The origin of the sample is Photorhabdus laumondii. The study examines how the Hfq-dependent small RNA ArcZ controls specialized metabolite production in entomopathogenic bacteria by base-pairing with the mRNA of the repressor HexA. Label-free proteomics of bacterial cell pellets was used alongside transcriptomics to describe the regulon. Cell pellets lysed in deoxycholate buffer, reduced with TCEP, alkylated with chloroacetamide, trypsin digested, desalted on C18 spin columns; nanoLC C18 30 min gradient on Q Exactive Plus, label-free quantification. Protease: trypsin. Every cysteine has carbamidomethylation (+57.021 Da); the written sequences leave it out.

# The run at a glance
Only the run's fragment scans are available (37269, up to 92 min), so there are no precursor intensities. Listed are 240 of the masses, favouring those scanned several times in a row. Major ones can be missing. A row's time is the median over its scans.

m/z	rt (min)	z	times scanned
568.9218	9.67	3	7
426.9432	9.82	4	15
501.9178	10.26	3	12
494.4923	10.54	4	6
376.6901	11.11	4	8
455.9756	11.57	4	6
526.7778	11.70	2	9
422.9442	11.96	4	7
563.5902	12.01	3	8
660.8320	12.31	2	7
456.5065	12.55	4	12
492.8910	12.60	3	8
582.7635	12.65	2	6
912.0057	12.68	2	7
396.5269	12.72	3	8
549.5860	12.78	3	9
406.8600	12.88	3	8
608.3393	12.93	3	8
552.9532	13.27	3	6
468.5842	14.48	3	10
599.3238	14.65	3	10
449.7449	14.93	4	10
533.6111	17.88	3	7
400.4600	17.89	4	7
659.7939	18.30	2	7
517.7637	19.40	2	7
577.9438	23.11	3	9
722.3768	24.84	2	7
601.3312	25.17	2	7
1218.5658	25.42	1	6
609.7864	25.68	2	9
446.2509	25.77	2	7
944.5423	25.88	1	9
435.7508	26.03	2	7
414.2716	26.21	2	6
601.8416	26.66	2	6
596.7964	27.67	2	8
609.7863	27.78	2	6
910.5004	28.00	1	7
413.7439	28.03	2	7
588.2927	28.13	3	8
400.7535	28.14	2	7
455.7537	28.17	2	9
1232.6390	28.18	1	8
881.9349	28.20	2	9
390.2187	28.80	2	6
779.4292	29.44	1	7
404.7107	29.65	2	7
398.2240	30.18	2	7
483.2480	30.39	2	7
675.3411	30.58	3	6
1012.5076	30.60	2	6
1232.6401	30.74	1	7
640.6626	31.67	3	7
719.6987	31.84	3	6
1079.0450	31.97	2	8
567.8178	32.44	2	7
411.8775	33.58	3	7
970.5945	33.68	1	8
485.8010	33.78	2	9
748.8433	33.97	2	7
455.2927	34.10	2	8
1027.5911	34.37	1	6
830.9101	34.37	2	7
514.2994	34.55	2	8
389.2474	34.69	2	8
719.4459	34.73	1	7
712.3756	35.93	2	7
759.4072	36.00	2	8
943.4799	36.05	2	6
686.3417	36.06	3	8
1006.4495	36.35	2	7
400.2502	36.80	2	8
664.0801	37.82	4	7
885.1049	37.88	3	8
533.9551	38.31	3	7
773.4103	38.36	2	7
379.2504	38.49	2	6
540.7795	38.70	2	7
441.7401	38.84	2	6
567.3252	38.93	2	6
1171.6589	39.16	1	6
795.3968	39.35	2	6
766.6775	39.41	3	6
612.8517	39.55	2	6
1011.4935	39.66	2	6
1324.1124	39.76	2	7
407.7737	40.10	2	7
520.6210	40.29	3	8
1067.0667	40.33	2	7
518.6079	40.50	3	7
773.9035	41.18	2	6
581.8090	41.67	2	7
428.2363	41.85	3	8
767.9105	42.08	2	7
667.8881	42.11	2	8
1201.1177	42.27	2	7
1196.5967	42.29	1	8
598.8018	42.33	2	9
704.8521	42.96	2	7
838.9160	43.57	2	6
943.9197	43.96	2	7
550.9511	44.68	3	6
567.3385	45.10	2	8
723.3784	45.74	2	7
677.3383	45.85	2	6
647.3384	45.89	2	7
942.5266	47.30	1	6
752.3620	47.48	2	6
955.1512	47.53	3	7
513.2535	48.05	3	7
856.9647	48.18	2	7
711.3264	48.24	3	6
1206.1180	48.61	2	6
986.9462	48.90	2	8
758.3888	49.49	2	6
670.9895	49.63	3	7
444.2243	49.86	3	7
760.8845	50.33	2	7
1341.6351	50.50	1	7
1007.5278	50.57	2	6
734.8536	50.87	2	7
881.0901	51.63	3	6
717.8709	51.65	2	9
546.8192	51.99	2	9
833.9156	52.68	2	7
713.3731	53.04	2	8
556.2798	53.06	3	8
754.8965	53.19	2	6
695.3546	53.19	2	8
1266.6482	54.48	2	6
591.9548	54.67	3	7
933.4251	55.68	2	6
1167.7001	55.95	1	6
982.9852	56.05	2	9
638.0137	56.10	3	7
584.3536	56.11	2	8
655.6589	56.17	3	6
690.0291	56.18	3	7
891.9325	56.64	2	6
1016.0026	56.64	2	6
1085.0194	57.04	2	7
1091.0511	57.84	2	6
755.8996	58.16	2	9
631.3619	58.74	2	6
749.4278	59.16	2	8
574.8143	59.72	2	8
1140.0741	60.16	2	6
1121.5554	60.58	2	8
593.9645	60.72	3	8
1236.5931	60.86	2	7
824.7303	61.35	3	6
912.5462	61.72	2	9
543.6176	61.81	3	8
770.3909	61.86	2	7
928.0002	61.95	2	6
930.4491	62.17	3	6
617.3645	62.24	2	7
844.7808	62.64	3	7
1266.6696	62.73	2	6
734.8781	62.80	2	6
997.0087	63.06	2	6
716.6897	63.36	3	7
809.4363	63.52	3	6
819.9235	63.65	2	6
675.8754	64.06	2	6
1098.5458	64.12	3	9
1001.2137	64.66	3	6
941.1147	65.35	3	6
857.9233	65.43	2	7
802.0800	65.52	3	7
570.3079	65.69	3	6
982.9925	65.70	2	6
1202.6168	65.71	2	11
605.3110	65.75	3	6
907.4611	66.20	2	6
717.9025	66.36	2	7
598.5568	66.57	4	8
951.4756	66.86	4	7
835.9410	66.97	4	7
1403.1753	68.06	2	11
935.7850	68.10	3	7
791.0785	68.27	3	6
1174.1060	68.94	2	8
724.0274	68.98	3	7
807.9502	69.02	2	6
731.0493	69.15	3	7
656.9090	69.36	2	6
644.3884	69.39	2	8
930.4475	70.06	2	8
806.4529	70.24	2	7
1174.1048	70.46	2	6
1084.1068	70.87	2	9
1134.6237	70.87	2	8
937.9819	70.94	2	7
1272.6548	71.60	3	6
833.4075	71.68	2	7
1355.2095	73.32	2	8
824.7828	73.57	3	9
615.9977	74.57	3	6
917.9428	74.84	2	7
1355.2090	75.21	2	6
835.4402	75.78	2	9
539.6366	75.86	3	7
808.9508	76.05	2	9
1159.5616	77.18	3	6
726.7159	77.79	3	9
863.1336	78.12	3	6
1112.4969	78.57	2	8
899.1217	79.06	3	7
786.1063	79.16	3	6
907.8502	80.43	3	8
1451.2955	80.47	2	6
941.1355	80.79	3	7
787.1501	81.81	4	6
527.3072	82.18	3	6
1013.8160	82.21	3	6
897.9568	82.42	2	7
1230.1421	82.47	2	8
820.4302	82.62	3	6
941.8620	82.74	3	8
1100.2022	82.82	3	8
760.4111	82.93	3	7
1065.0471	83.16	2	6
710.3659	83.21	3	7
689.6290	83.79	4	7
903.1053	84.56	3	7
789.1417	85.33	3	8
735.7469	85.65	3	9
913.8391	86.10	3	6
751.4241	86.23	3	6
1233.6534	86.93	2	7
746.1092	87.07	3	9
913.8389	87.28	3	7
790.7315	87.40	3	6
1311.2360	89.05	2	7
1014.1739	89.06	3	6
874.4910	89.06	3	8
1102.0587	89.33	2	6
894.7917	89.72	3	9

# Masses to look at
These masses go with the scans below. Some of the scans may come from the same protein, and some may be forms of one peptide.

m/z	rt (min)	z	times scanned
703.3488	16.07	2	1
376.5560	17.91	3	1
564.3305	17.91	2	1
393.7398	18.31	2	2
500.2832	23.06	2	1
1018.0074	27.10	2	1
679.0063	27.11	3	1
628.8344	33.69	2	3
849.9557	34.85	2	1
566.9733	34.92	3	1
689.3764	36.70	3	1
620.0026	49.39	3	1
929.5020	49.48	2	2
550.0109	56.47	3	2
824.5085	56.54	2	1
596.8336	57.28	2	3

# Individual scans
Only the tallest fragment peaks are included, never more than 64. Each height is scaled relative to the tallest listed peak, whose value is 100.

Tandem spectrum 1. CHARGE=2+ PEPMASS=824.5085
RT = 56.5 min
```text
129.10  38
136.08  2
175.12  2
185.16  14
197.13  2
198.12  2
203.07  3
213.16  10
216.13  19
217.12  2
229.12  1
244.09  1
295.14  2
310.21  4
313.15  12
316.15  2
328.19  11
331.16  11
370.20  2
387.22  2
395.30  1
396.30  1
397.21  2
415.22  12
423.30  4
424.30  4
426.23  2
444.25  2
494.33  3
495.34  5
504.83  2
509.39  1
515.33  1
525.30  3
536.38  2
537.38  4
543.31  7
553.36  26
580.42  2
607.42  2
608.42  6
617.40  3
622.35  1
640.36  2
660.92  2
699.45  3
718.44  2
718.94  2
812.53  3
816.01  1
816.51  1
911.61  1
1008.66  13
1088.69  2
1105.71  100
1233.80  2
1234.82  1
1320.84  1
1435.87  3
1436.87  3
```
Peptide call: VIDSKPPVIALNILR
Confidence in the match: 99%
Other candidates: -
From: peptidase Do (GPY51_09035, A0A6L9JHY0)
Fragment ions: 175.12 [y(1)], 185.16 [a(2)], 197.13 [int(PV)], 198.12 [int(SK-H2O)], 203.07 [int(DS)], 213.16 [b(2)], 216.13 [int(SK)], 229.12 [int(ID)], 310.21 [int(PVI)], 313.15 [int(DSK-H2O)], 316.15 [int(IDS)], 328.19 [b(3)], 331.16 [int(DSK)], 387.22 [a(4)], 397.21 [b(4)-H2O], 415.22 [b(4)], 444.25 [int(IDSK)], 494.33 [int(PVIAL)], 504.83 [y(9)^2+], 515.33 [y(4)], 525.30 [b(5)-H2O], 543.31 [b(5)], 553.36 [y(10)^2+], 617.40 [y(11)^2+], 622.35 [b(6)-H2O], 640.36 [b(6)], 660.92 [y(12)^2+], 699.45 [y(6)], 718.44 [y(13)^2+], 718.94 [y(13)^2+ 13C], 812.53 [y(7)], 911.61 [y(8)], 1008.66 [y(9)], 1088.69 [y(10)-NH3], 1105.71 [y(10)], 1233.80 [y(11)], 1234.82 [y(11) 13C], 1320.84 [y(12)], 1435.87 [y(13)], 1436.87 [y(13) 13C]

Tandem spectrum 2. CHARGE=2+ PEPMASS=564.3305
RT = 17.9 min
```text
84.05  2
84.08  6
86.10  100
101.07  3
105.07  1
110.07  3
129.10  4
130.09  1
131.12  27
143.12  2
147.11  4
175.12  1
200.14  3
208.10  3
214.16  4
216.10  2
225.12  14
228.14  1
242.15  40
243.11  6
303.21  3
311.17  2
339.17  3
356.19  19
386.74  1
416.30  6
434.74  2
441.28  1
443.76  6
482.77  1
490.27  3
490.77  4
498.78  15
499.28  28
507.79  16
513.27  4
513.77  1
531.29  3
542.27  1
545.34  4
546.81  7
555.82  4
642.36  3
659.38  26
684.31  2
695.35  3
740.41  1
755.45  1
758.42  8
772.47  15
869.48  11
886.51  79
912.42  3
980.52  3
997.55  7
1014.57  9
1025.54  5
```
Peptide call: IQNINELRK
Confidence in the match: 99%
Other candidates: -
From: peptidase Do (GPY51_09035, A0A6L9JHY0)
Fragment ions: 84.05 [E-H2O immonium], 84.08 [K-NH3 immonium], 86.10 [L/I immonium], 101.07 [Q immonium], 129.10 [y(1)-H2O], 130.09 [y(1)-NH3], 147.11 [y(1)], 200.14 [int(NI-CO)], 214.16 [a(2)], 225.12 [b(2)-NH3], 228.14 [int(NI)], 242.15 [b(2)], 243.11 [int(QN)], 303.21 [y(2)], 339.17 [b(3)-NH3], 356.19 [b(3)], 386.74 [y(6)^2+], 416.30 [y(3)], 443.76 [y(7)^2+], 482.77 [b(8)-NH3^2+], 498.78 [y(8)-H2O^2+], 499.28 [y(8)-NH3^2+], 507.79 [y(8)^2+], 513.27 [int(NELR)], 545.34 [y(4)], 555.82 [prec-NH3^2+], 642.36 [y(5)-NH3], 659.38 [y(5)], 755.45 [y(6)-NH3], 772.47 [y(6)], 869.48 [y(7)-NH3], 886.51 [y(7)], 997.55 [y(8)-NH3], 1014.57 [y(8)]

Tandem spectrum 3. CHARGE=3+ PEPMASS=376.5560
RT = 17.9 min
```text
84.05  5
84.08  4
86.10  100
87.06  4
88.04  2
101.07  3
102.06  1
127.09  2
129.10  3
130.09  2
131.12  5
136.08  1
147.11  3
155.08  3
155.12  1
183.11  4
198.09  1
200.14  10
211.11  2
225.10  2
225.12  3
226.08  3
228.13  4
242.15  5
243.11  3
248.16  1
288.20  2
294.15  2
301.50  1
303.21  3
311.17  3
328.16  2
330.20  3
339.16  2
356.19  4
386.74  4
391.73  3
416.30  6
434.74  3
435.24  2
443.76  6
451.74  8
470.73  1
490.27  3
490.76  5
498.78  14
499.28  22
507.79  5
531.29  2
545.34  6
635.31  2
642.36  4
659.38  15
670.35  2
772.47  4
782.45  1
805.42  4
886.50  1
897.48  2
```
The same neutral mass as scan 2, at another charge and at about the same time. Shared peaks include that scan's y(3), y(4), y(5), y(6), y(6)^2+, y(7), y(7)^2+ and y(8)^2+.
Peptide call: IQNINELRK
Confidence in the match: 99%
Other candidates: -
From: peptidase Do (GPY51_09035, A0A6L9JHY0)
Fragment ions: 84.05 [E-H2O immonium], 84.08 [K-NH3 immonium], 86.10 [L/I immonium], 87.06 [N immonium], 101.07 [Q immonium], 102.06 [E immonium], 129.10 [y(1)-H2O], 130.09 [y(1)-NH3], 147.11 [y(1)], 200.14 [y(3)-NH3^2+], 225.12 [b(2)-NH3], 228.13 [int(NI)], 242.15 [b(2)], 243.11 [int(QN)], 303.21 [y(2)], 330.20 [y(5)^2+], 339.16 [b(3)-NH3], 356.19 [b(3)], 386.74 [y(6)^2+], 416.30 [y(3)], 435.24 [y(7)-NH3^2+], 443.76 [y(7)^2+], 498.78 [y(8)-H2O^2+], 499.28 [y(8)-NH3^2+], 507.79 [y(8)^2+], 545.34 [y(4)], 642.36 [y(5)-NH3], 659.38 [y(5)], 772.47 [y(6)], 886.50 [y(7)]

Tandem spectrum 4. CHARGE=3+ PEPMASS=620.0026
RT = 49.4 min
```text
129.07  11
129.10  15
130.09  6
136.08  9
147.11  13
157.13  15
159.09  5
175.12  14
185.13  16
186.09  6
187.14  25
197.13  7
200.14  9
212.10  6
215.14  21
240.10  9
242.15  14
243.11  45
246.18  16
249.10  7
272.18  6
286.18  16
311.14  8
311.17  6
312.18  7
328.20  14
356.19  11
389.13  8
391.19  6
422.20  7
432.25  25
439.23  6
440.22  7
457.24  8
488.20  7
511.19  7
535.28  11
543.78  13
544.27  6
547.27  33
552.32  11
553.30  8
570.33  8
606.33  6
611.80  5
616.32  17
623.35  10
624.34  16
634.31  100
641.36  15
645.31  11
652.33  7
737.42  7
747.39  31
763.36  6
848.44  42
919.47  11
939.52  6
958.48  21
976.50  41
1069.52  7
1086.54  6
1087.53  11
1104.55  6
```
Peptide call: AGNLTLALQGATLSN[+0.9840]GEVK
Confidence in the match: 99%
Other candidates: -
From: peptidase Do (GPY51_09035, A0A6L9JHY0)
Fragment ions: 129.07 [b(2)], 129.10 [y(1)-H2O], 130.09 [y(1)-NH3], 147.11 [y(1)], 157.13 [int(LA-CO)], 185.13 [int(LA)], 186.09 [int(QG)], 187.14 [int(LT-CO)], 197.13 [int(LT-H2O)], 215.14 [int(LT)], 242.15 [int(LQ)], 243.11 [b(3)], 246.18 [y(2)], 286.18 [int(TLA)], 328.20 [a(4)], 356.19 [b(4)], 389.13 [int(SN[+0.9840]GE)], 432.25 [y(4)], 439.23 [b(5)-H2O], 440.22 [b(5)-NH3], 457.24 [b(5)], 543.78 [y(11)-H2O^2+], 544.27 [y(11)-NH3^2+], 547.27 [y(5)], 552.32 [b(6)-H2O], 553.30 [b(6)-NH3], 570.33 [b(6)], 623.35 [b(7)-H2O], 624.34 [b(7)-NH3], 634.31 [y(6)], 641.36 [b(7)], 737.42 [b(8)-NH3], 747.39 [y(7)], 848.44 [y(8)], 919.47 [y(9)], 958.48 [y(10)-H2O], 976.50 [y(10)], 1086.54 [y(11)-H2O], 1087.53 [y(11)-NH3], 1104.55 [y(11)]

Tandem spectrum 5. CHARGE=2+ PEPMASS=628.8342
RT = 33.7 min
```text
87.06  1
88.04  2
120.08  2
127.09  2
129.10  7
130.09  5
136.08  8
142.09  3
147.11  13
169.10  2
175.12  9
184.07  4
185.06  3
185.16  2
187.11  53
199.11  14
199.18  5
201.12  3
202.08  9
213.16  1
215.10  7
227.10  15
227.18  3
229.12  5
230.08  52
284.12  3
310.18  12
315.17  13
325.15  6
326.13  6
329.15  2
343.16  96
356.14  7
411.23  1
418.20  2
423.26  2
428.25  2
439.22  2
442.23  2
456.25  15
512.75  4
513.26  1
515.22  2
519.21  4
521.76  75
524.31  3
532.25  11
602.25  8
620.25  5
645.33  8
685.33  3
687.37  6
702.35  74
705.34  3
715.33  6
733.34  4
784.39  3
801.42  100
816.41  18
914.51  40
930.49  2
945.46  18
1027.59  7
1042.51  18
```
Peptide call: NDLIVGINNER
Confidence in the match: 99%
Other candidates: -
From: peptidase Do (GPY51_09035, A0A6L9JHY0)
Fragment ions: 87.06 [a(1)], 88.04 [D immonium], 175.12 [y(1)], 185.16 [int(IV-CO)], 199.18 [int(LI-CO)], 201.12 [int(DL-CO)], 202.08 [a(2)], 213.16 [int(IV)], 227.18 [int(LI)], 229.12 [int(DL)], 230.08 [b(2)], 315.17 [a(3)], 325.15 [b(3)-H2O], 326.13 [b(3)-NH3], 343.16 [b(3)], 418.20 [y(3)], 428.25 [a(4)], 439.22 [b(4)-NH3], 456.25 [b(4)], 515.22 [y(4)-NH3], 532.25 [y(4)], 645.33 [y(5)], 685.33 [y(6)-NH3], 702.35 [y(6)], 784.39 [y(7)-NH3], 801.42 [y(7)], 914.51 [y(8)], 1027.59 [y(9)]
Looks chimeric with: DVPEEYTIYK/2 at m/z 628.81, with 147.11 [y(1)], 215.10 [b(2)], 310.18 [y(2)], 423.26 [y(3)], 524.31 [y(4)], 687.37 [y(5)], 816.41 [y(6)], 945.46 [y(7)], 1042.51 [y(8)]

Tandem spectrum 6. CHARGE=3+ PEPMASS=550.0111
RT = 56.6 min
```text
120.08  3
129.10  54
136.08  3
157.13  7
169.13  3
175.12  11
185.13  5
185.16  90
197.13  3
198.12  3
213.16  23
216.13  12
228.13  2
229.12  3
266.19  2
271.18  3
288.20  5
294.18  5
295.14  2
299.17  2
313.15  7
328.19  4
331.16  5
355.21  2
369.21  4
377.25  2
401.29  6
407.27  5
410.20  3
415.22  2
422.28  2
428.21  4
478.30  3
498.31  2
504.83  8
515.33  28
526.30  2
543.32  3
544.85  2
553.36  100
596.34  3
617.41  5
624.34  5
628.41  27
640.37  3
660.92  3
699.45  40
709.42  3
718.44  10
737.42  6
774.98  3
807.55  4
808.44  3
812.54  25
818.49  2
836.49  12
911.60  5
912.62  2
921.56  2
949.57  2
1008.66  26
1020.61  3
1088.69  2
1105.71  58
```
Same neutral mass as scan 1, in a different charge state and at about the same time. Shared peaks include that scan's y(8), y(9), y(9)^2+, y(10), y(10)^2+, y(11)^2+, y(12)^2+ and y(13)^2+.
Peptide call: VIDSKPPVIALNILR
Confidence in the match: 99%
Other candidates: -
From: peptidase Do (GPY51_09035, A0A6L9JHY0)
Fragment ions: 157.13 [int(IA-CO)], 169.13 [int(PV-CO)], 175.12 [y(1)], 185.13 [int(IA)], 185.16 [a(2)], 197.13 [int(PV)], 198.12 [int(SK-H2O)], 213.16 [b(2)], 216.13 [int(SK)], 228.13 [int(LN)], 229.12 [int(ID)], 271.18 [y(2)-NH3], 288.20 [y(2)], 294.18 [int(PPV)], 299.17 [int(ALN)], 313.15 [int(DSK-H2O)], 328.19 [b(3)], 331.16 [int(DSK)], 369.21 [b(7)^2+], 401.29 [y(3)], 407.27 [int(PPVI)], 415.22 [b(4)], 422.28 [int(KPPV)], 428.21 [int(DSKP)], 478.30 [int(PPVIA)], 498.31 [y(4)-NH3], 504.83 [y(9)^2+], 515.33 [y(4)], 543.32 [b(5)], 544.85 [y(10)-NH3^2+], 553.36 [y(10)^2+], 617.41 [y(11)^2+], 628.41 [y(5)], 640.37 [b(6)], 660.92 [y(12)^2+], 699.45 [y(6)], 709.42 [y(13)-H2O^2+], 718.44 [y(13)^2+], 737.42 [b(7)], 774.98 [y(14)^2+], 812.54 [y(7)], 836.49 [b(8)], 911.60 [y(8)], 912.62 [y(8) 13C], 949.57 [b(9)], 1008.66 [y(9)], 1020.61 [b(10)], 1088.69 [y(10)-NH3], 1105.71 [y(10)]

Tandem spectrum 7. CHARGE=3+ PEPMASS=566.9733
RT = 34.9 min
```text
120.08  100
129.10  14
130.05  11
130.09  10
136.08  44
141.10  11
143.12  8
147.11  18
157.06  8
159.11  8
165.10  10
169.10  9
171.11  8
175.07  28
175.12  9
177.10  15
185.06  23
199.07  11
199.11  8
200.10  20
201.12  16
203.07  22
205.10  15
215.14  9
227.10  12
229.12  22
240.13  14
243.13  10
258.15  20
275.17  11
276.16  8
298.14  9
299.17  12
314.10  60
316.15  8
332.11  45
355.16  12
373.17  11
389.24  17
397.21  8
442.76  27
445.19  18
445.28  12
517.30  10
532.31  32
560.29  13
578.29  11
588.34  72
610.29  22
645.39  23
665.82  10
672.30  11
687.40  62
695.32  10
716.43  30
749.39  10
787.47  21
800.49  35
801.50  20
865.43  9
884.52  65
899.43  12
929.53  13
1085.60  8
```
Peptide call: IDSVAQNSPAALSGLQK
Confidence in the match: 99%
Other candidates: -
From: peptidase Do (GPY51_09035, A0A6L9JHY0)
Fragment ions: 129.10 [y(1)-H2O], 130.09 [y(1)-NH3], 147.11 [y(1)], 201.12 [a(2)], 229.12 [b(2)], 240.13 [int(PAA)], 258.15 [y(2)-NH3], 275.17 [y(2)], 298.14 [b(3)-H2O], 299.17 [int(VAQ)], 316.15 [b(3)], 373.17 [int(DSVA)], 397.21 [b(4)-H2O], 442.76 [y(9)^2+], 445.28 [y(4)], 532.31 [y(5)], 645.39 [y(6)], 716.43 [y(7)], 787.47 [y(8)], 884.52 [y(9)], 1085.60 [y(11)]

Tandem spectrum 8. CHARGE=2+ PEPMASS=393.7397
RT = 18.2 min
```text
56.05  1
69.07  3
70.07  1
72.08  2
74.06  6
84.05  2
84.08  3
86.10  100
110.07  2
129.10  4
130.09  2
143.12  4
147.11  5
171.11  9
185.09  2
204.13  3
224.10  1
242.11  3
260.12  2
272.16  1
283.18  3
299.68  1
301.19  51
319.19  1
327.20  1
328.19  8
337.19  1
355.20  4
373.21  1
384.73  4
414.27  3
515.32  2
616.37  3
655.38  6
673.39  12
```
Peptide call: IGTTIPGK
Confidence in the match: 99%
Other candidates: -
From: peptidase Do (GPY51_09035, A0A6L9JHY0)
Fragment ions: 70.07 [P immonium], 74.06 [T immonium], 84.08 [K-NH3 immonium], 86.10 [L/I immonium], 129.10 [y(1)-H2O], 130.09 [y(1)-NH3], 143.12 [a(2)], 147.11 [y(1)], 171.11 [b(2)], 204.13 [y(2)], 242.11 [int(GTT-H2O)], 260.12 [int(GTT)], 272.16 [b(3)], 283.18 [y(3)-H2O], 299.68 [y(6)-H2O^2+], 301.19 [y(3)], 328.19 [y(7)-H2O^2+], 355.20 [b(4)-H2O], 373.21 [b(4)], 384.73 [prec-H2O^2+], 414.27 [y(4)], 515.32 [y(5)], 616.37 [y(6)], 655.38 [y(7)-H2O], 673.39 [y(7)]

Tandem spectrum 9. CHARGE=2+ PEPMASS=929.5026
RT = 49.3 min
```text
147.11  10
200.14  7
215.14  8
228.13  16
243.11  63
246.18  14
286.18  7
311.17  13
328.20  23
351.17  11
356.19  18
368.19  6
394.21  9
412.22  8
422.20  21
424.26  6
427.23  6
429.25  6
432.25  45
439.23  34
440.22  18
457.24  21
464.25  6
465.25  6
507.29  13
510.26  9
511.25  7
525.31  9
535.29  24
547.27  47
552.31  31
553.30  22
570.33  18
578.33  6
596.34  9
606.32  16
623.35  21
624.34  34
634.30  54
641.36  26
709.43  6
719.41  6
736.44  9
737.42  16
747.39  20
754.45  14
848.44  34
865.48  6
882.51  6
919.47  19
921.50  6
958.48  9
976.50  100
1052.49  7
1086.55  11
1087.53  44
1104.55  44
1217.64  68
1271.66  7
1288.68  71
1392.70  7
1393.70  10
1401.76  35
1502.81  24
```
Same neutral mass as scan 4, at another charge and at about the same time. The peaks in common include that scan's y(4), y(5), y(6), y(7), y(8), y(9), y(10) and y(11).
Peptide call: AGNLTLALQGATLSN[+0.9840]GEVK
Confidence in the match: 99%
Other candidates: -
From: peptidase Do (GPY51_09035, A0A6L9JHY0)
Fragment ions: 147.11 [y(1)], 200.14 [int(NL-CO)], 215.14 [int(LT)], 228.13 [int(NL)], 243.11 [b(3)], 246.18 [y(2)], 286.18 [int(TLA)], 328.20 [a(4)], 356.19 [b(4)], 429.25 [a(5)], 432.25 [y(4)], 439.23 [b(5)-H2O], 440.22 [b(5)-NH3], 457.24 [b(5)], 547.27 [y(5)], 552.31 [b(6)-H2O], 553.30 [b(6)-NH3], 570.33 [b(6)], 623.35 [b(7)-H2O], 624.34 [b(7)-NH3], 634.30 [y(6)], 641.36 [b(7)], 736.44 [b(8)-H2O], 737.42 [b(8)-NH3], 747.39 [y(7)], 754.45 [b(8)], 848.44 [y(8)], 882.51 [b(9)], 919.47 [y(9)], 958.48 [y(10)-H2O], 976.50 [y(10)], 1086.55 [y(11)-H2O], 1087.53 [y(11)-NH3], 1104.55 [y(11)], 1217.64 [y(12)], 1271.66 [y(13)-NH3], 1288.68 [y(13)], 1401.76 [y(14)], 1502.81 [y(15)]

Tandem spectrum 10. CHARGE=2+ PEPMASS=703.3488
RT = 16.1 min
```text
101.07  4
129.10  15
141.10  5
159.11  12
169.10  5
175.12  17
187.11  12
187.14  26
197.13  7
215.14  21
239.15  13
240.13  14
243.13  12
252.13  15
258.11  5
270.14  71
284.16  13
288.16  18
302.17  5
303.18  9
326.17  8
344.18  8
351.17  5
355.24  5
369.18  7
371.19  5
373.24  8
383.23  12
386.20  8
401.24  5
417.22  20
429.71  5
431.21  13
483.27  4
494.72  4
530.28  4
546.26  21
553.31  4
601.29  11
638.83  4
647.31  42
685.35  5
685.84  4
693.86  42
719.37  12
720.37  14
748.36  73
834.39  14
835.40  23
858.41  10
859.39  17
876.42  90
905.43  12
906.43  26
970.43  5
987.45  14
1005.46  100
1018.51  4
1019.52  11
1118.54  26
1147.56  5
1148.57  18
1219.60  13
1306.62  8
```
Peptide call: VSTLEQTTENQR
Confidence in the match: 99%
Other candidates: -
From: Helix-turn-helix domain-containing protein (GPY51_20630, A0A6L9JTM9)
Fragment ions: 101.07 [Q immonium], 159.11 [a(2)], 169.10 [b(2)-H2O], 175.12 [y(1)], 187.11 [b(2)], 187.14 [int(TL-CO)], 197.13 [int(TL-H2O)], 215.14 [int(TL)], 243.13 [int(LE)], 258.11 [int(EQ)], 270.14 [b(3)-H2O], 284.16 [int(STL-H2O)], 288.16 [b(3)], 302.17 [int(STL)], 303.18 [y(2)], 326.17 [int(TLE-H2O)], 344.18 [int(TLE)], 371.19 [int(LEQ)], 373.24 [a(4)], 383.23 [b(4)-H2O], 401.24 [b(4)], 417.22 [y(3)], 429.71 [y(7)-H2O^2+], 431.21 [int(STLE)], 494.72 [y(8)-NH3^2+], 530.28 [b(5)], 546.26 [y(4)], 601.29 [y(10)-H2O^2+], 647.31 [y(5)], 748.36 [y(6)], 858.41 [y(7)-H2O], 859.39 [y(7)-NH3], 876.42 [y(7)], 987.45 [y(8)-H2O], 1005.46 [y(8)], 1118.54 [y(9)], 1219.60 [y(10)], 1306.62 [y(11)]

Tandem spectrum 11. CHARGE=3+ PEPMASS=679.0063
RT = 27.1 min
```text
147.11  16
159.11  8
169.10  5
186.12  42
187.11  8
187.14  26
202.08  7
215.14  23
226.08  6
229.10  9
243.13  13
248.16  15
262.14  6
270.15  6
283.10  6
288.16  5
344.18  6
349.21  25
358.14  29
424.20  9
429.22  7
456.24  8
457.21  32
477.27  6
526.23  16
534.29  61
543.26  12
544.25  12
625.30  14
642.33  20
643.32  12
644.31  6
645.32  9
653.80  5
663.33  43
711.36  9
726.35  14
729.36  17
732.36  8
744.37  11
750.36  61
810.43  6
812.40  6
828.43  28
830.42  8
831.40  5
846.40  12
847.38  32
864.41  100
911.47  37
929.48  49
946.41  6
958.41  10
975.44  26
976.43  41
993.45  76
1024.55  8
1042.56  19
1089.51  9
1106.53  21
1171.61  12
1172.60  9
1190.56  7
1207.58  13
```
Peptide call: GKPMEVSVTLENSEGQTTK
Confidence in the match: 99%
Other candidates: -
From: peptidase Do (GPY51_09035, A0A6L9JHY0)
Fragment ions: 147.11 [y(1)], 159.11 [int(VS-CO)], 169.10 [b(2)-NH3], 186.12 [b(2)], 187.11 [int(VS)], 187.14 [int(TL-CO)], 202.08 [int(NS)], 215.14 [int(TL)], 229.10 [int(PM)], 243.13 [int(LE)], 248.16 [y(2)], 270.15 [int(SVT-H2O)], 288.16 [int(SVT)], 344.18 [int(TLE)], 349.21 [y(3)], 358.14 [int(PME)], 424.20 [y(8)-NH3^2+], 456.24 [b(9)-H2O^2+], 457.21 [int(PMEV)], 477.27 [y(4)], 526.23 [b(5)-NH3], 534.29 [y(5)], 543.26 [b(5)], 544.25 [int(PMEVS)], 625.30 [b(6)-NH3], 642.33 [b(6)], 643.32 [int(PMEVSV)], 644.31 [int(PMEVSV) 13C], 645.32 [y(6)-H2O], 663.33 [y(6)], 729.36 [b(7)], 732.36 [y(7)-H2O], 750.36 [y(7)], 828.43 [b(8)], 846.40 [y(8)-H2O], 847.38 [y(8)-NH3], 864.41 [y(8)], 911.47 [b(9)-H2O], 929.48 [b(9)], 975.44 [y(9)-H2O], 976.43 [y(9)-NH3], 993.45 [y(9)], 1024.55 [b(10)-H2O], 1042.56 [b(10)], 1089.51 [y(10)-NH3], 1106.53 [y(10)], 1171.61 [b(11)], 1172.60 [b(11) 13C], 1190.56 [y(11)-NH3], 1207.58 [y(11)]

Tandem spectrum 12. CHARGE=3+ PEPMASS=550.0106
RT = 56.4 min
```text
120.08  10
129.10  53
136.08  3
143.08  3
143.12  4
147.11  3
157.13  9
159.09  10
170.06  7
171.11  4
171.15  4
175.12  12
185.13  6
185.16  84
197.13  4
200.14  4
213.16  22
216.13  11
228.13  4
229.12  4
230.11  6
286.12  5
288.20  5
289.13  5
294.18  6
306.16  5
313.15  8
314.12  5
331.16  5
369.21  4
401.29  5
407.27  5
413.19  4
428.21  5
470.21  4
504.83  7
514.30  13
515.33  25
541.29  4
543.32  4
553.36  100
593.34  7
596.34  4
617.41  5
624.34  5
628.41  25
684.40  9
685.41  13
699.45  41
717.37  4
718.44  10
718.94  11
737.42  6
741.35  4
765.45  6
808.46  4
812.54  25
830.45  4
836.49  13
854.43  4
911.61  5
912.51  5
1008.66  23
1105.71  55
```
Same precursor as scan 6 and at about the same time. Recurring here: that scan's y(7), y(8), y(9), y(9)^2+, y(10), y(10)^2+, y(11)^2+ and y(13)^2+.
Peptide call: VIDSKPPVIALNILR
Confidence in the match: 99%
Other candidates: -
From: peptidase Do (GPY51_09035, A0A6L9JHY0)
Fragment ions: 157.13 [int(IA-CO)], 175.12 [y(1)], 185.13 [int(IA)], 185.16 [a(2)], 197.13 [int(PV)], 200.14 [int(LN-CO)], 213.16 [b(2)], 216.13 [int(SK)], 228.13 [int(LN)], 229.12 [int(ID)], 288.20 [y(2)], 294.18 [int(PPV)], 313.15 [int(DSK-H2O)], 331.16 [int(DSK)], 369.21 [b(7)^2+], 401.29 [y(3)], 407.27 [int(PPVI)], 428.21 [int(DSKP)], 504.83 [y(9)^2+], 515.33 [y(4)], 543.32 [b(5)], 553.36 [y(10)^2+], 617.41 [y(11)^2+], 628.41 [y(5)], 699.45 [y(6)], 718.44 [y(13)^2+], 718.94 [y(13)^2+ 13C], 737.42 [b(7)], 812.54 [y(7)], 836.49 [b(8)], 911.61 [y(8)], 1008.66 [y(9)], 1105.71 [y(10)]

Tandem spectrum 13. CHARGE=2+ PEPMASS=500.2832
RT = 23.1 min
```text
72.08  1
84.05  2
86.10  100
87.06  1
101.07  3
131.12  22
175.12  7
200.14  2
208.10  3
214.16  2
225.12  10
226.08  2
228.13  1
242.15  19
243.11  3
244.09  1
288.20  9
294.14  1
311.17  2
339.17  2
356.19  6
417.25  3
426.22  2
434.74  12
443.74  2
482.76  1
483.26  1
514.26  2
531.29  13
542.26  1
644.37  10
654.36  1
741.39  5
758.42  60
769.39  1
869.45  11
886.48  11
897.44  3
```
Relative to scan 3, the neutral mass is about 128.09 Da lighter. The peaks in common include that scan's b(2) and b(3). Shifted by that mass: scan 3's y(2) to 175.12 (y(1) here), y(3) to 288.20 (y(2) here), y(4) to 417.25 (y(3) here), y(5) to 531.29 (y(4) here), y(6) to 644.37 (y(5) here).
Peptide call: IQNINELR
Confidence in the match: 99%
Other candidates: -
From: peptidase Do (GPY51_09035, A0A6L9JHY0)
Fragment ions: 84.05 [E-H2O immonium], 86.10 [L/I immonium], 87.06 [N immonium], 101.07 [Q immonium], 175.12 [y(1)], 200.14 [int(NI-CO)], 214.16 [a(2)], 225.12 [b(2)-NH3], 226.08 [int(NE-H2O)], 228.13 [int(NI)], 242.15 [b(2)], 243.11 [int(QN)], 244.09 [int(NE)], 288.20 [y(2)], 339.17 [b(3)-NH3], 356.19 [b(3)], 417.25 [y(3)], 434.74 [y(7)-H2O^2+], 443.74 [y(7)^2+], 514.26 [y(4)-NH3], 531.29 [y(4)], 644.37 [y(5)], 741.39 [y(6)-NH3], 758.42 [y(6)], 869.45 [y(7)-NH3], 886.48 [y(7)]

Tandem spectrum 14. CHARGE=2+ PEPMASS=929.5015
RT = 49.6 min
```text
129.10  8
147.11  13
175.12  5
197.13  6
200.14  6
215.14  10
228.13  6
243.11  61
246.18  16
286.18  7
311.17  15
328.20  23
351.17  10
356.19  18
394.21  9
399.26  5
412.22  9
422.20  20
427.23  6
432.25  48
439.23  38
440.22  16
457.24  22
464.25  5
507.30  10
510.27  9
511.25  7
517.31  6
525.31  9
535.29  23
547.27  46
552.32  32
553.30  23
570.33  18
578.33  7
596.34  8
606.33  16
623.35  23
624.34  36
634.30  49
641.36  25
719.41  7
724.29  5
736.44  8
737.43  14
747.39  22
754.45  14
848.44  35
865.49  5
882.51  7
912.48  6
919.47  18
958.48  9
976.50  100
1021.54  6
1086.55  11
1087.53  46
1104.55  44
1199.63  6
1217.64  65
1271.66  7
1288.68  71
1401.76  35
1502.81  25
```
The same precursor as scan 9 and at about the same time. Shared peaks include scan 9's y(8), y(9), y(10), y(11), y(12), y(13), y(14) and y(15).
Peptide call: AGNLTLALQGATLSN[+0.9840]GEVK
Confidence in the match: 99%
Other candidates: -
From: peptidase Do (GPY51_09035, A0A6L9JHY0)
Fragment ions: 129.10 [y(1)-H2O], 147.11 [y(1)], 197.13 [int(LT-H2O)], 200.14 [int(NL-CO)], 215.14 [int(LT)], 228.13 [int(NL)], 243.11 [b(3)], 246.18 [y(2)], 286.18 [int(TLA)], 328.20 [a(4)], 356.19 [b(4)], 399.26 [int(LTLA)], 432.25 [y(4)], 439.23 [b(5)-H2O], 440.22 [b(5)-NH3], 457.24 [b(5)], 547.27 [y(5)], 552.32 [b(6)-H2O], 553.30 [b(6)-NH3], 570.33 [b(6)], 623.35 [b(7)-H2O], 624.34 [b(7)-NH3], 634.30 [y(6)], 641.36 [b(7)], 736.44 [b(8)-H2O], 737.43 [b(8)-NH3], 747.39 [y(7)], 754.45 [b(8)], 848.44 [y(8)], 882.51 [b(9)], 919.47 [y(9)], 958.48 [y(10)-H2O], 976.50 [y(10)], 1086.55 [y(11)-H2O], 1087.53 [y(11)-NH3], 1104.55 [y(11)], 1199.63 [y(12)-H2O], 1217.64 [y(12)], 1288.68 [y(13)], 1401.76 [y(14)], 1502.81 [y(15)]

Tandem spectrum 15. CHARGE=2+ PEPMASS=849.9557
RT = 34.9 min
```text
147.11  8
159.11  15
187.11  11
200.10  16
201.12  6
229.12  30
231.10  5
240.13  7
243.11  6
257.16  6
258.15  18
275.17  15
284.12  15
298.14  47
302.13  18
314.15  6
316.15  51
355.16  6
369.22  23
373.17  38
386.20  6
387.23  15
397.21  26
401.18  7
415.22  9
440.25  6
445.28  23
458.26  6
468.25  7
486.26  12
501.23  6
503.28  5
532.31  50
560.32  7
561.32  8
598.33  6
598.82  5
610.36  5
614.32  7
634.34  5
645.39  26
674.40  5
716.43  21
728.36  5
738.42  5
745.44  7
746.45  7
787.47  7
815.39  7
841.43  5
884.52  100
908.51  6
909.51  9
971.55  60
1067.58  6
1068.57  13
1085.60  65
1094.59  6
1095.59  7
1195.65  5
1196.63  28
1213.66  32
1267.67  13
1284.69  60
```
Same neutral mass as scan 7, at another charge and at about the same time. Shared peaks include scan 7's y(2), y(4), y(5), y(6), y(7), y(8), y(9) and y(11).
Peptide call: IDSVAQNSPAALSGLQK
Confidence in the match: 99%
Other candidates: -
From: peptidase Do (GPY51_09035, A0A6L9JHY0)
Fragment ions: 147.11 [y(1)], 159.11 [int(SV-CO)], 187.11 [int(SV)], 200.10 [int(AQ)], 201.12 [a(2)], 229.12 [b(2)], 240.13 [int(PAA)], 243.11 [int(QN)], 257.16 [y(2)-H2O], 258.15 [y(2)-NH3], 275.17 [y(2)], 284.12 [int(DSV-H2O)], 298.14 [b(3)-H2O], 302.13 [int(DSV)], 314.15 [int(AQN)], 316.15 [b(3)], 373.17 [int(DSVA)], 386.20 [int(SVAQ)], 387.23 [a(4)], 397.21 [b(4)-H2O], 401.18 [int(AQNS)], 415.22 [b(4)], 440.25 [int(PAALS)], 445.28 [y(4)], 458.26 [a(5)], 468.25 [b(5)-H2O], 486.26 [b(5)], 532.31 [y(5)], 598.33 [y(12)-H2O^2+], 598.82 [y(12)-H2O^2+ 13C], 614.32 [b(6)], 634.34 [y(13)-NH3^2+], 645.39 [y(6)], 716.43 [y(7)], 728.36 [b(7)], 787.47 [y(8)], 815.39 [b(8)], 884.52 [y(9)], 971.55 [y(10)], 1067.58 [y(11)-H2O], 1068.57 [y(11)-NH3], 1085.60 [y(11)], 1195.65 [y(12)-H2O], 1196.63 [y(12)-NH3], 1213.66 [y(12)], 1267.67 [y(13)-NH3], 1284.69 [y(13)]

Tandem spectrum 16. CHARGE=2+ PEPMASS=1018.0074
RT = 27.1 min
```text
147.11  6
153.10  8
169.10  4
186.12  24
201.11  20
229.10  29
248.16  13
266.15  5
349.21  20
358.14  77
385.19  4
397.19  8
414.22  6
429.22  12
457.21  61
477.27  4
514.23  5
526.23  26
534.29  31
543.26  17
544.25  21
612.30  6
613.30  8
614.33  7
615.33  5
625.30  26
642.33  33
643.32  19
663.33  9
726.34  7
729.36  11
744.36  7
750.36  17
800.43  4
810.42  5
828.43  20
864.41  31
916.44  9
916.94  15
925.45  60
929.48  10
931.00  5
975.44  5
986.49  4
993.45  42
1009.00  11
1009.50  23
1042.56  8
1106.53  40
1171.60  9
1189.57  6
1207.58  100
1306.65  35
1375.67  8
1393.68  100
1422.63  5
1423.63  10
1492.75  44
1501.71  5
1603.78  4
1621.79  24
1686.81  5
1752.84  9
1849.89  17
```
Same neutral mass as scan 11, in a different charge state and at about the same time. The peaks in common include that scan's y(4), y(5), y(6), y(7), y(8), y(9), y(10) and y(11).
Peptide call: GKPMEVSVTLENSEGQTTK
Confidence in the match: 99%
Other candidates: -
From: peptidase Do (GPY51_09035, A0A6L9JHY0)
Fragment ions: 147.11 [y(1)], 169.10 [b(2)-NH3], 186.12 [b(2)], 201.11 [int(PM-CO)], 229.10 [int(PM)], 248.16 [y(2)], 266.15 [b(3)-NH3], 349.21 [y(3)], 358.14 [int(PME)], 397.19 [b(4)-NH3], 414.22 [b(4)], 457.21 [int(PMEV)], 477.27 [y(4)], 526.23 [b(5)-NH3], 534.29 [y(5)], 543.26 [b(5)], 544.25 [int(PMEVS)], 614.33 [a(6)], 615.33 [a(6) 13C], 625.30 [b(6)-NH3], 642.33 [b(6)], 643.32 [b(12)^2+], 663.33 [y(6)], 729.36 [b(7)], 750.36 [y(7)], 800.43 [a(8)], 810.42 [b(8)-H2O], 828.43 [b(8)], 864.41 [y(8)], 916.44 [y(17)-H2O^2+], 916.94 [y(17)-NH3^2+], 925.45 [y(17)^2+], 929.48 [b(9)], 975.44 [y(9)-H2O], 993.45 [y(9)], 1009.00 [prec-H2O^2+], 1009.50 [prec-NH3^2+], 1042.56 [b(10)], 1106.53 [y(10)], 1171.60 [b(11)], 1189.57 [y(11)-H2O], 1207.58 [y(11)], 1306.65 [y(12)], 1375.67 [y(13)-H2O], 1393.68 [y(13)], 1492.75 [y(14)], 1501.71 [b(14)], 1603.78 [y(15)-H2O], 1621.79 [y(15)], 1686.81 [b(16)], 1752.84 [y(16)], 1849.89 [y(17)]

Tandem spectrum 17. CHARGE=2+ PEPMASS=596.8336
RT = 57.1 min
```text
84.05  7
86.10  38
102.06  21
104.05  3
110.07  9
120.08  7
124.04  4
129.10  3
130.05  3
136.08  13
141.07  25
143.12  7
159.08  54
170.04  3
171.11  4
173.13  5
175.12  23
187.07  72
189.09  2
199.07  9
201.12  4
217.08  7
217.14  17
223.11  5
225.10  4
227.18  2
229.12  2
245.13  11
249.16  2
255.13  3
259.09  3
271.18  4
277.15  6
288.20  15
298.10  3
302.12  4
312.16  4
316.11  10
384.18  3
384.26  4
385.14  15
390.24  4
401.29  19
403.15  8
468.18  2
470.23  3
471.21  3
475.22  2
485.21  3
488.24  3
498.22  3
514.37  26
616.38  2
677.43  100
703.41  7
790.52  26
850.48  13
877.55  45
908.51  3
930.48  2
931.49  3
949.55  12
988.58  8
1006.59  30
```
Peptide call: GEESIYLLLR
Confidence in the match: 99%
Other candidates: -
From: peptidase Do (GPY51_09035, A0A6L9JHY0)
Fragment ions: 84.05 [E-H2O immonium], 86.10 [L/I immonium], 102.06 [E immonium], 136.08 [Y immonium], 159.08 [a(2)], 173.13 [int(SI-CO)], 175.12 [y(1)], 187.07 [b(2)], 189.09 [int(ES-CO)], 199.07 [int(ES-H2O)], 201.12 [int(SI)], 217.08 [int(ES)], 227.18 [int(LL)], 249.16 [int(IY-CO)], 259.09 [int(EE)], 271.18 [y(2)-NH3], 277.15 [int(IY)], 288.20 [y(2)], 298.10 [b(3)-H2O], 316.11 [b(3)], 384.26 [y(3)-NH3], 385.14 [b(4)-H2O], 390.24 [int(IYL)], 401.29 [y(3)], 403.15 [b(4)], 498.22 [b(5)-H2O], 514.37 [y(4)], 677.43 [y(5)], 790.52 [y(6)], 877.55 [y(7)], 988.58 [y(8)-H2O], 1006.59 [y(8)]

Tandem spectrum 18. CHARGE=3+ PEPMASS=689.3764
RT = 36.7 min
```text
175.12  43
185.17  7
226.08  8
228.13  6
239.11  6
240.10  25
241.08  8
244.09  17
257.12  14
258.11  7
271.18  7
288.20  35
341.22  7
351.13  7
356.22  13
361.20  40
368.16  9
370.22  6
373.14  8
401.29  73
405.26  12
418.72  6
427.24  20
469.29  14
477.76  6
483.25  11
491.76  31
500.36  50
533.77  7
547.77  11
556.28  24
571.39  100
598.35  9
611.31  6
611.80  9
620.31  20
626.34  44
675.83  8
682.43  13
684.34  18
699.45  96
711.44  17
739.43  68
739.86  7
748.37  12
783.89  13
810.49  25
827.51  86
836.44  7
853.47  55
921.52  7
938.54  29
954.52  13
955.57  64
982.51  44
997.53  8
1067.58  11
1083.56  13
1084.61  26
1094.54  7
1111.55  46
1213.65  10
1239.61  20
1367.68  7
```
Peptide call: FGRPPALNEEQQQAVIIR
Confidence in the match: 99%
Other candidates: -
From: Helix-turn-helix domain-containing protein (GPY51_20630, A0A6L9JTM9)
Fragment ions: 175.12 [y(1)], 226.08 [int(NE-H2O)], 228.13 [int(LN)], 240.10 [int(EQ-H2O)], 244.09 [int(NE)], 257.12 [int(QQ)], 258.11 [int(EQ)], 271.18 [y(2)-NH3], 288.20 [y(2)], 361.20 [b(3)], 370.22 [b(7)^2+], 373.14 [int(NEE)], 401.29 [y(3)], 418.72 [b(8)-NH3^2+], 427.24 [b(8)^2+], 483.25 [b(9)-NH3^2+], 491.76 [b(9)^2+], 500.36 [y(4)], 547.77 [b(10)-NH3^2+], 556.28 [b(10)^2+], 571.39 [y(5)], 598.35 [a(6)], 611.31 [b(11)-H2O^2+], 611.80 [b(11)-NH3^2+], 620.31 [b(11)^2+], 626.34 [b(6)], 675.83 [b(12)-NH3^2+], 682.43 [y(6)-NH3], 684.34 [b(12)^2+], 699.45 [y(6)], 711.44 [a(7)], 739.43 [b(7)], 739.86 [b(13)-NH3^2+], 748.37 [b(13)^2+], 783.89 [b(14)^2+], 810.49 [y(7)-NH3], 827.51 [y(7)], 836.44 [b(8)-NH3], 853.47 [b(8)], 938.54 [y(8)-NH3], 954.52 [a(9)], 955.57 [y(8)], 982.51 [b(9)], 1067.58 [y(9)-NH3], 1083.56 [a(10)], 1084.61 [y(9)], 1094.54 [b(10)-NH3], 1111.55 [b(10)], 1213.65 [y(10)], 1239.61 [b(11)], 1367.68 [b(12)]

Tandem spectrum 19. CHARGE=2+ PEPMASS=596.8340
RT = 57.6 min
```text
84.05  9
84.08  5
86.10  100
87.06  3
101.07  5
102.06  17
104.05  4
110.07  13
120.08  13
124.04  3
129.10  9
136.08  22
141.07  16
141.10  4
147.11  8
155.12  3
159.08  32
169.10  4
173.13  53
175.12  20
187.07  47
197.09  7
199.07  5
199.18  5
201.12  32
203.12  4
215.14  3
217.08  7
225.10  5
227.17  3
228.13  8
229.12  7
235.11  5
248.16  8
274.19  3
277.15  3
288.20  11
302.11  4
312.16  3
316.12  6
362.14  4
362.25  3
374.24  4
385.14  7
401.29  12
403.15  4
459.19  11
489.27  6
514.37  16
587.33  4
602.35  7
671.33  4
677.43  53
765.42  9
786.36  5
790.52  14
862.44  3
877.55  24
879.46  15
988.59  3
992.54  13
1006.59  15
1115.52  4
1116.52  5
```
The same precursor as scan 17 and at about the same time. Recurring here: that scan's y(1), y(2), y(3), y(4), y(5), y(6), y(7) and y(8).
Peptide call: GEESIYLLLR
Confidence in the match: 99%
Other candidates: -
From: peptidase Do (GPY51_09035, A0A6L9JHY0)
Fragment ions: 84.05 [E-H2O immonium], 86.10 [L/I immonium], 102.06 [E immonium], 136.08 [Y immonium], 159.08 [a(2)], 173.13 [int(SI-CO)], 175.12 [y(1)], 187.07 [b(2)], 199.07 [int(ES-H2O)], 199.18 [int(LL-CO)], 201.12 [int(SI)], 217.08 [int(ES)], 227.17 [int(LL)], 277.15 [int(IY)], 288.20 [y(2)], 316.12 [b(3)], 385.14 [b(4)-H2O], 401.29 [y(3)], 403.15 [b(4)], 514.37 [y(4)], 677.43 [y(5)], 790.52 [y(6)], 877.55 [y(7)], 988.59 [y(8)-H2O], 1006.59 [y(8)]

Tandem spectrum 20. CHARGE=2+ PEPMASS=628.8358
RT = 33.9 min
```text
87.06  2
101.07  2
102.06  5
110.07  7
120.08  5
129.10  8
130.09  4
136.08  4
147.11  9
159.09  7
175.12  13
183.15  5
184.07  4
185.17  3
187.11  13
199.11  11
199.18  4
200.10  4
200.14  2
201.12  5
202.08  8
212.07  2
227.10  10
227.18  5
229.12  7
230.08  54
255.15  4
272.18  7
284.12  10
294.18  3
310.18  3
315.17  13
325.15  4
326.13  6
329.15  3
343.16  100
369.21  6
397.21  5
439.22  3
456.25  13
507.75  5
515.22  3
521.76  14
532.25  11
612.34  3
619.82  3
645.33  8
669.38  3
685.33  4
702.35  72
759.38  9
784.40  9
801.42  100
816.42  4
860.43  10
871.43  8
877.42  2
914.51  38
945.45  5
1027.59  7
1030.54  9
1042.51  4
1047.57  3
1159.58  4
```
The same precursor as scan 5 and at about the same time. The peaks in common include that scan's b(4), y(1), y(4), y(5), y(6), y(7), y(8) and y(9).
Peptide call: NDLIVGINNER
Confidence in the match: 99%
Other candidates: -
From: peptidase Do (GPY51_09035, A0A6L9JHY0)
Fragment ions: 87.06 [a(1)], 102.06 [E immonium], 175.12 [y(1)], 199.18 [int(LI-CO)], 201.12 [int(DL-CO)], 202.08 [a(2)], 212.07 [b(2)-H2O], 227.18 [int(LI)], 229.12 [int(DL)], 230.08 [b(2)], 315.17 [a(3)], 325.15 [b(3)-H2O], 326.13 [b(3)-NH3], 343.16 [b(3)], 439.22 [b(4)-NH3], 456.25 [b(4)], 515.22 [y(4)-NH3], 532.25 [y(4)], 645.33 [y(5)], 685.33 [y(6)-NH3], 702.35 [y(6)], 784.40 [y(7)-NH3], 801.42 [y(7)], 914.51 [y(8)], 1027.59 [y(9)]

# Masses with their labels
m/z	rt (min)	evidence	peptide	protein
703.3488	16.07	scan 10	VSTLEQTTENQR	Helix-turn-helix domain-containing protein (A0A6L9JTM9)
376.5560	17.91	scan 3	IQNINELRK	peptidase Do (A0A6L9JHY0)
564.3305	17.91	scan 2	IQNINELRK	peptidase Do (A0A6L9JHY0)
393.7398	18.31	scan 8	IGTTIPGK	peptidase Do (A0A6L9JHY0)
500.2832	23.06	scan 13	IQNINELR	peptidase Do (A0A6L9JHY0)
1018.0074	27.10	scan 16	GKPMEVSVTLENSEGQTTK	peptidase Do (A0A6L9JHY0)
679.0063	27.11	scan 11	GKPMEVSVTLENSEGQTTK	peptidase Do (A0A6L9JHY0)
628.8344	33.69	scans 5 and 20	NDLIVGINNER	peptidase Do (A0A6L9JHY0)
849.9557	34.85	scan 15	IDSVAQNSPAALSGLQK	peptidase Do (A0A6L9JHY0)
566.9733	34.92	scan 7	IDSVAQNSPAALSGLQK	peptidase Do (A0A6L9JHY0)
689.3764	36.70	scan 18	FGRPPALNEEQQQAVIIR	Helix-turn-helix domain-containing protein (A0A6L9JTM9)
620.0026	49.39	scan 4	AGNLTLALQGATLSN[+0.9840]GEVK	peptidase Do (A0A6L9JHY0)
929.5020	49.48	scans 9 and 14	AGNLTLALQGATLSN[+0.9840]GEVK	peptidase Do (A0A6L9JHY0)
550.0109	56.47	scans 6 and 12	VIDSKPPVIALNILR	peptidase Do (A0A6L9JHY0)
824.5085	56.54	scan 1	VIDSKPPVIALNILR	peptidase Do (A0A6L9JHY0)
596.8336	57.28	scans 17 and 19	GEESIYLLLR	peptidase Do (A0A6L9JHY0)

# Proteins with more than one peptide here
- Scans 1, 2, 3, 4, 5, 6, 7, 8, 9, 11, 12, 13, 14, 15, 16, 17, 19 and 20: 9 peptides of peptidase Do (GPY51_09035, A0A6L9JHY0). These scans cover residues 335-342, 352-389 and 396-457 of its 458 residues.
- Scans 10 and 18: 2 peptides of Helix-turn-helix domain-containing protein (GPY51_20630, A0A6L9JTM9). These scans cover residues 10-21 and 146-163 of its 193 residues.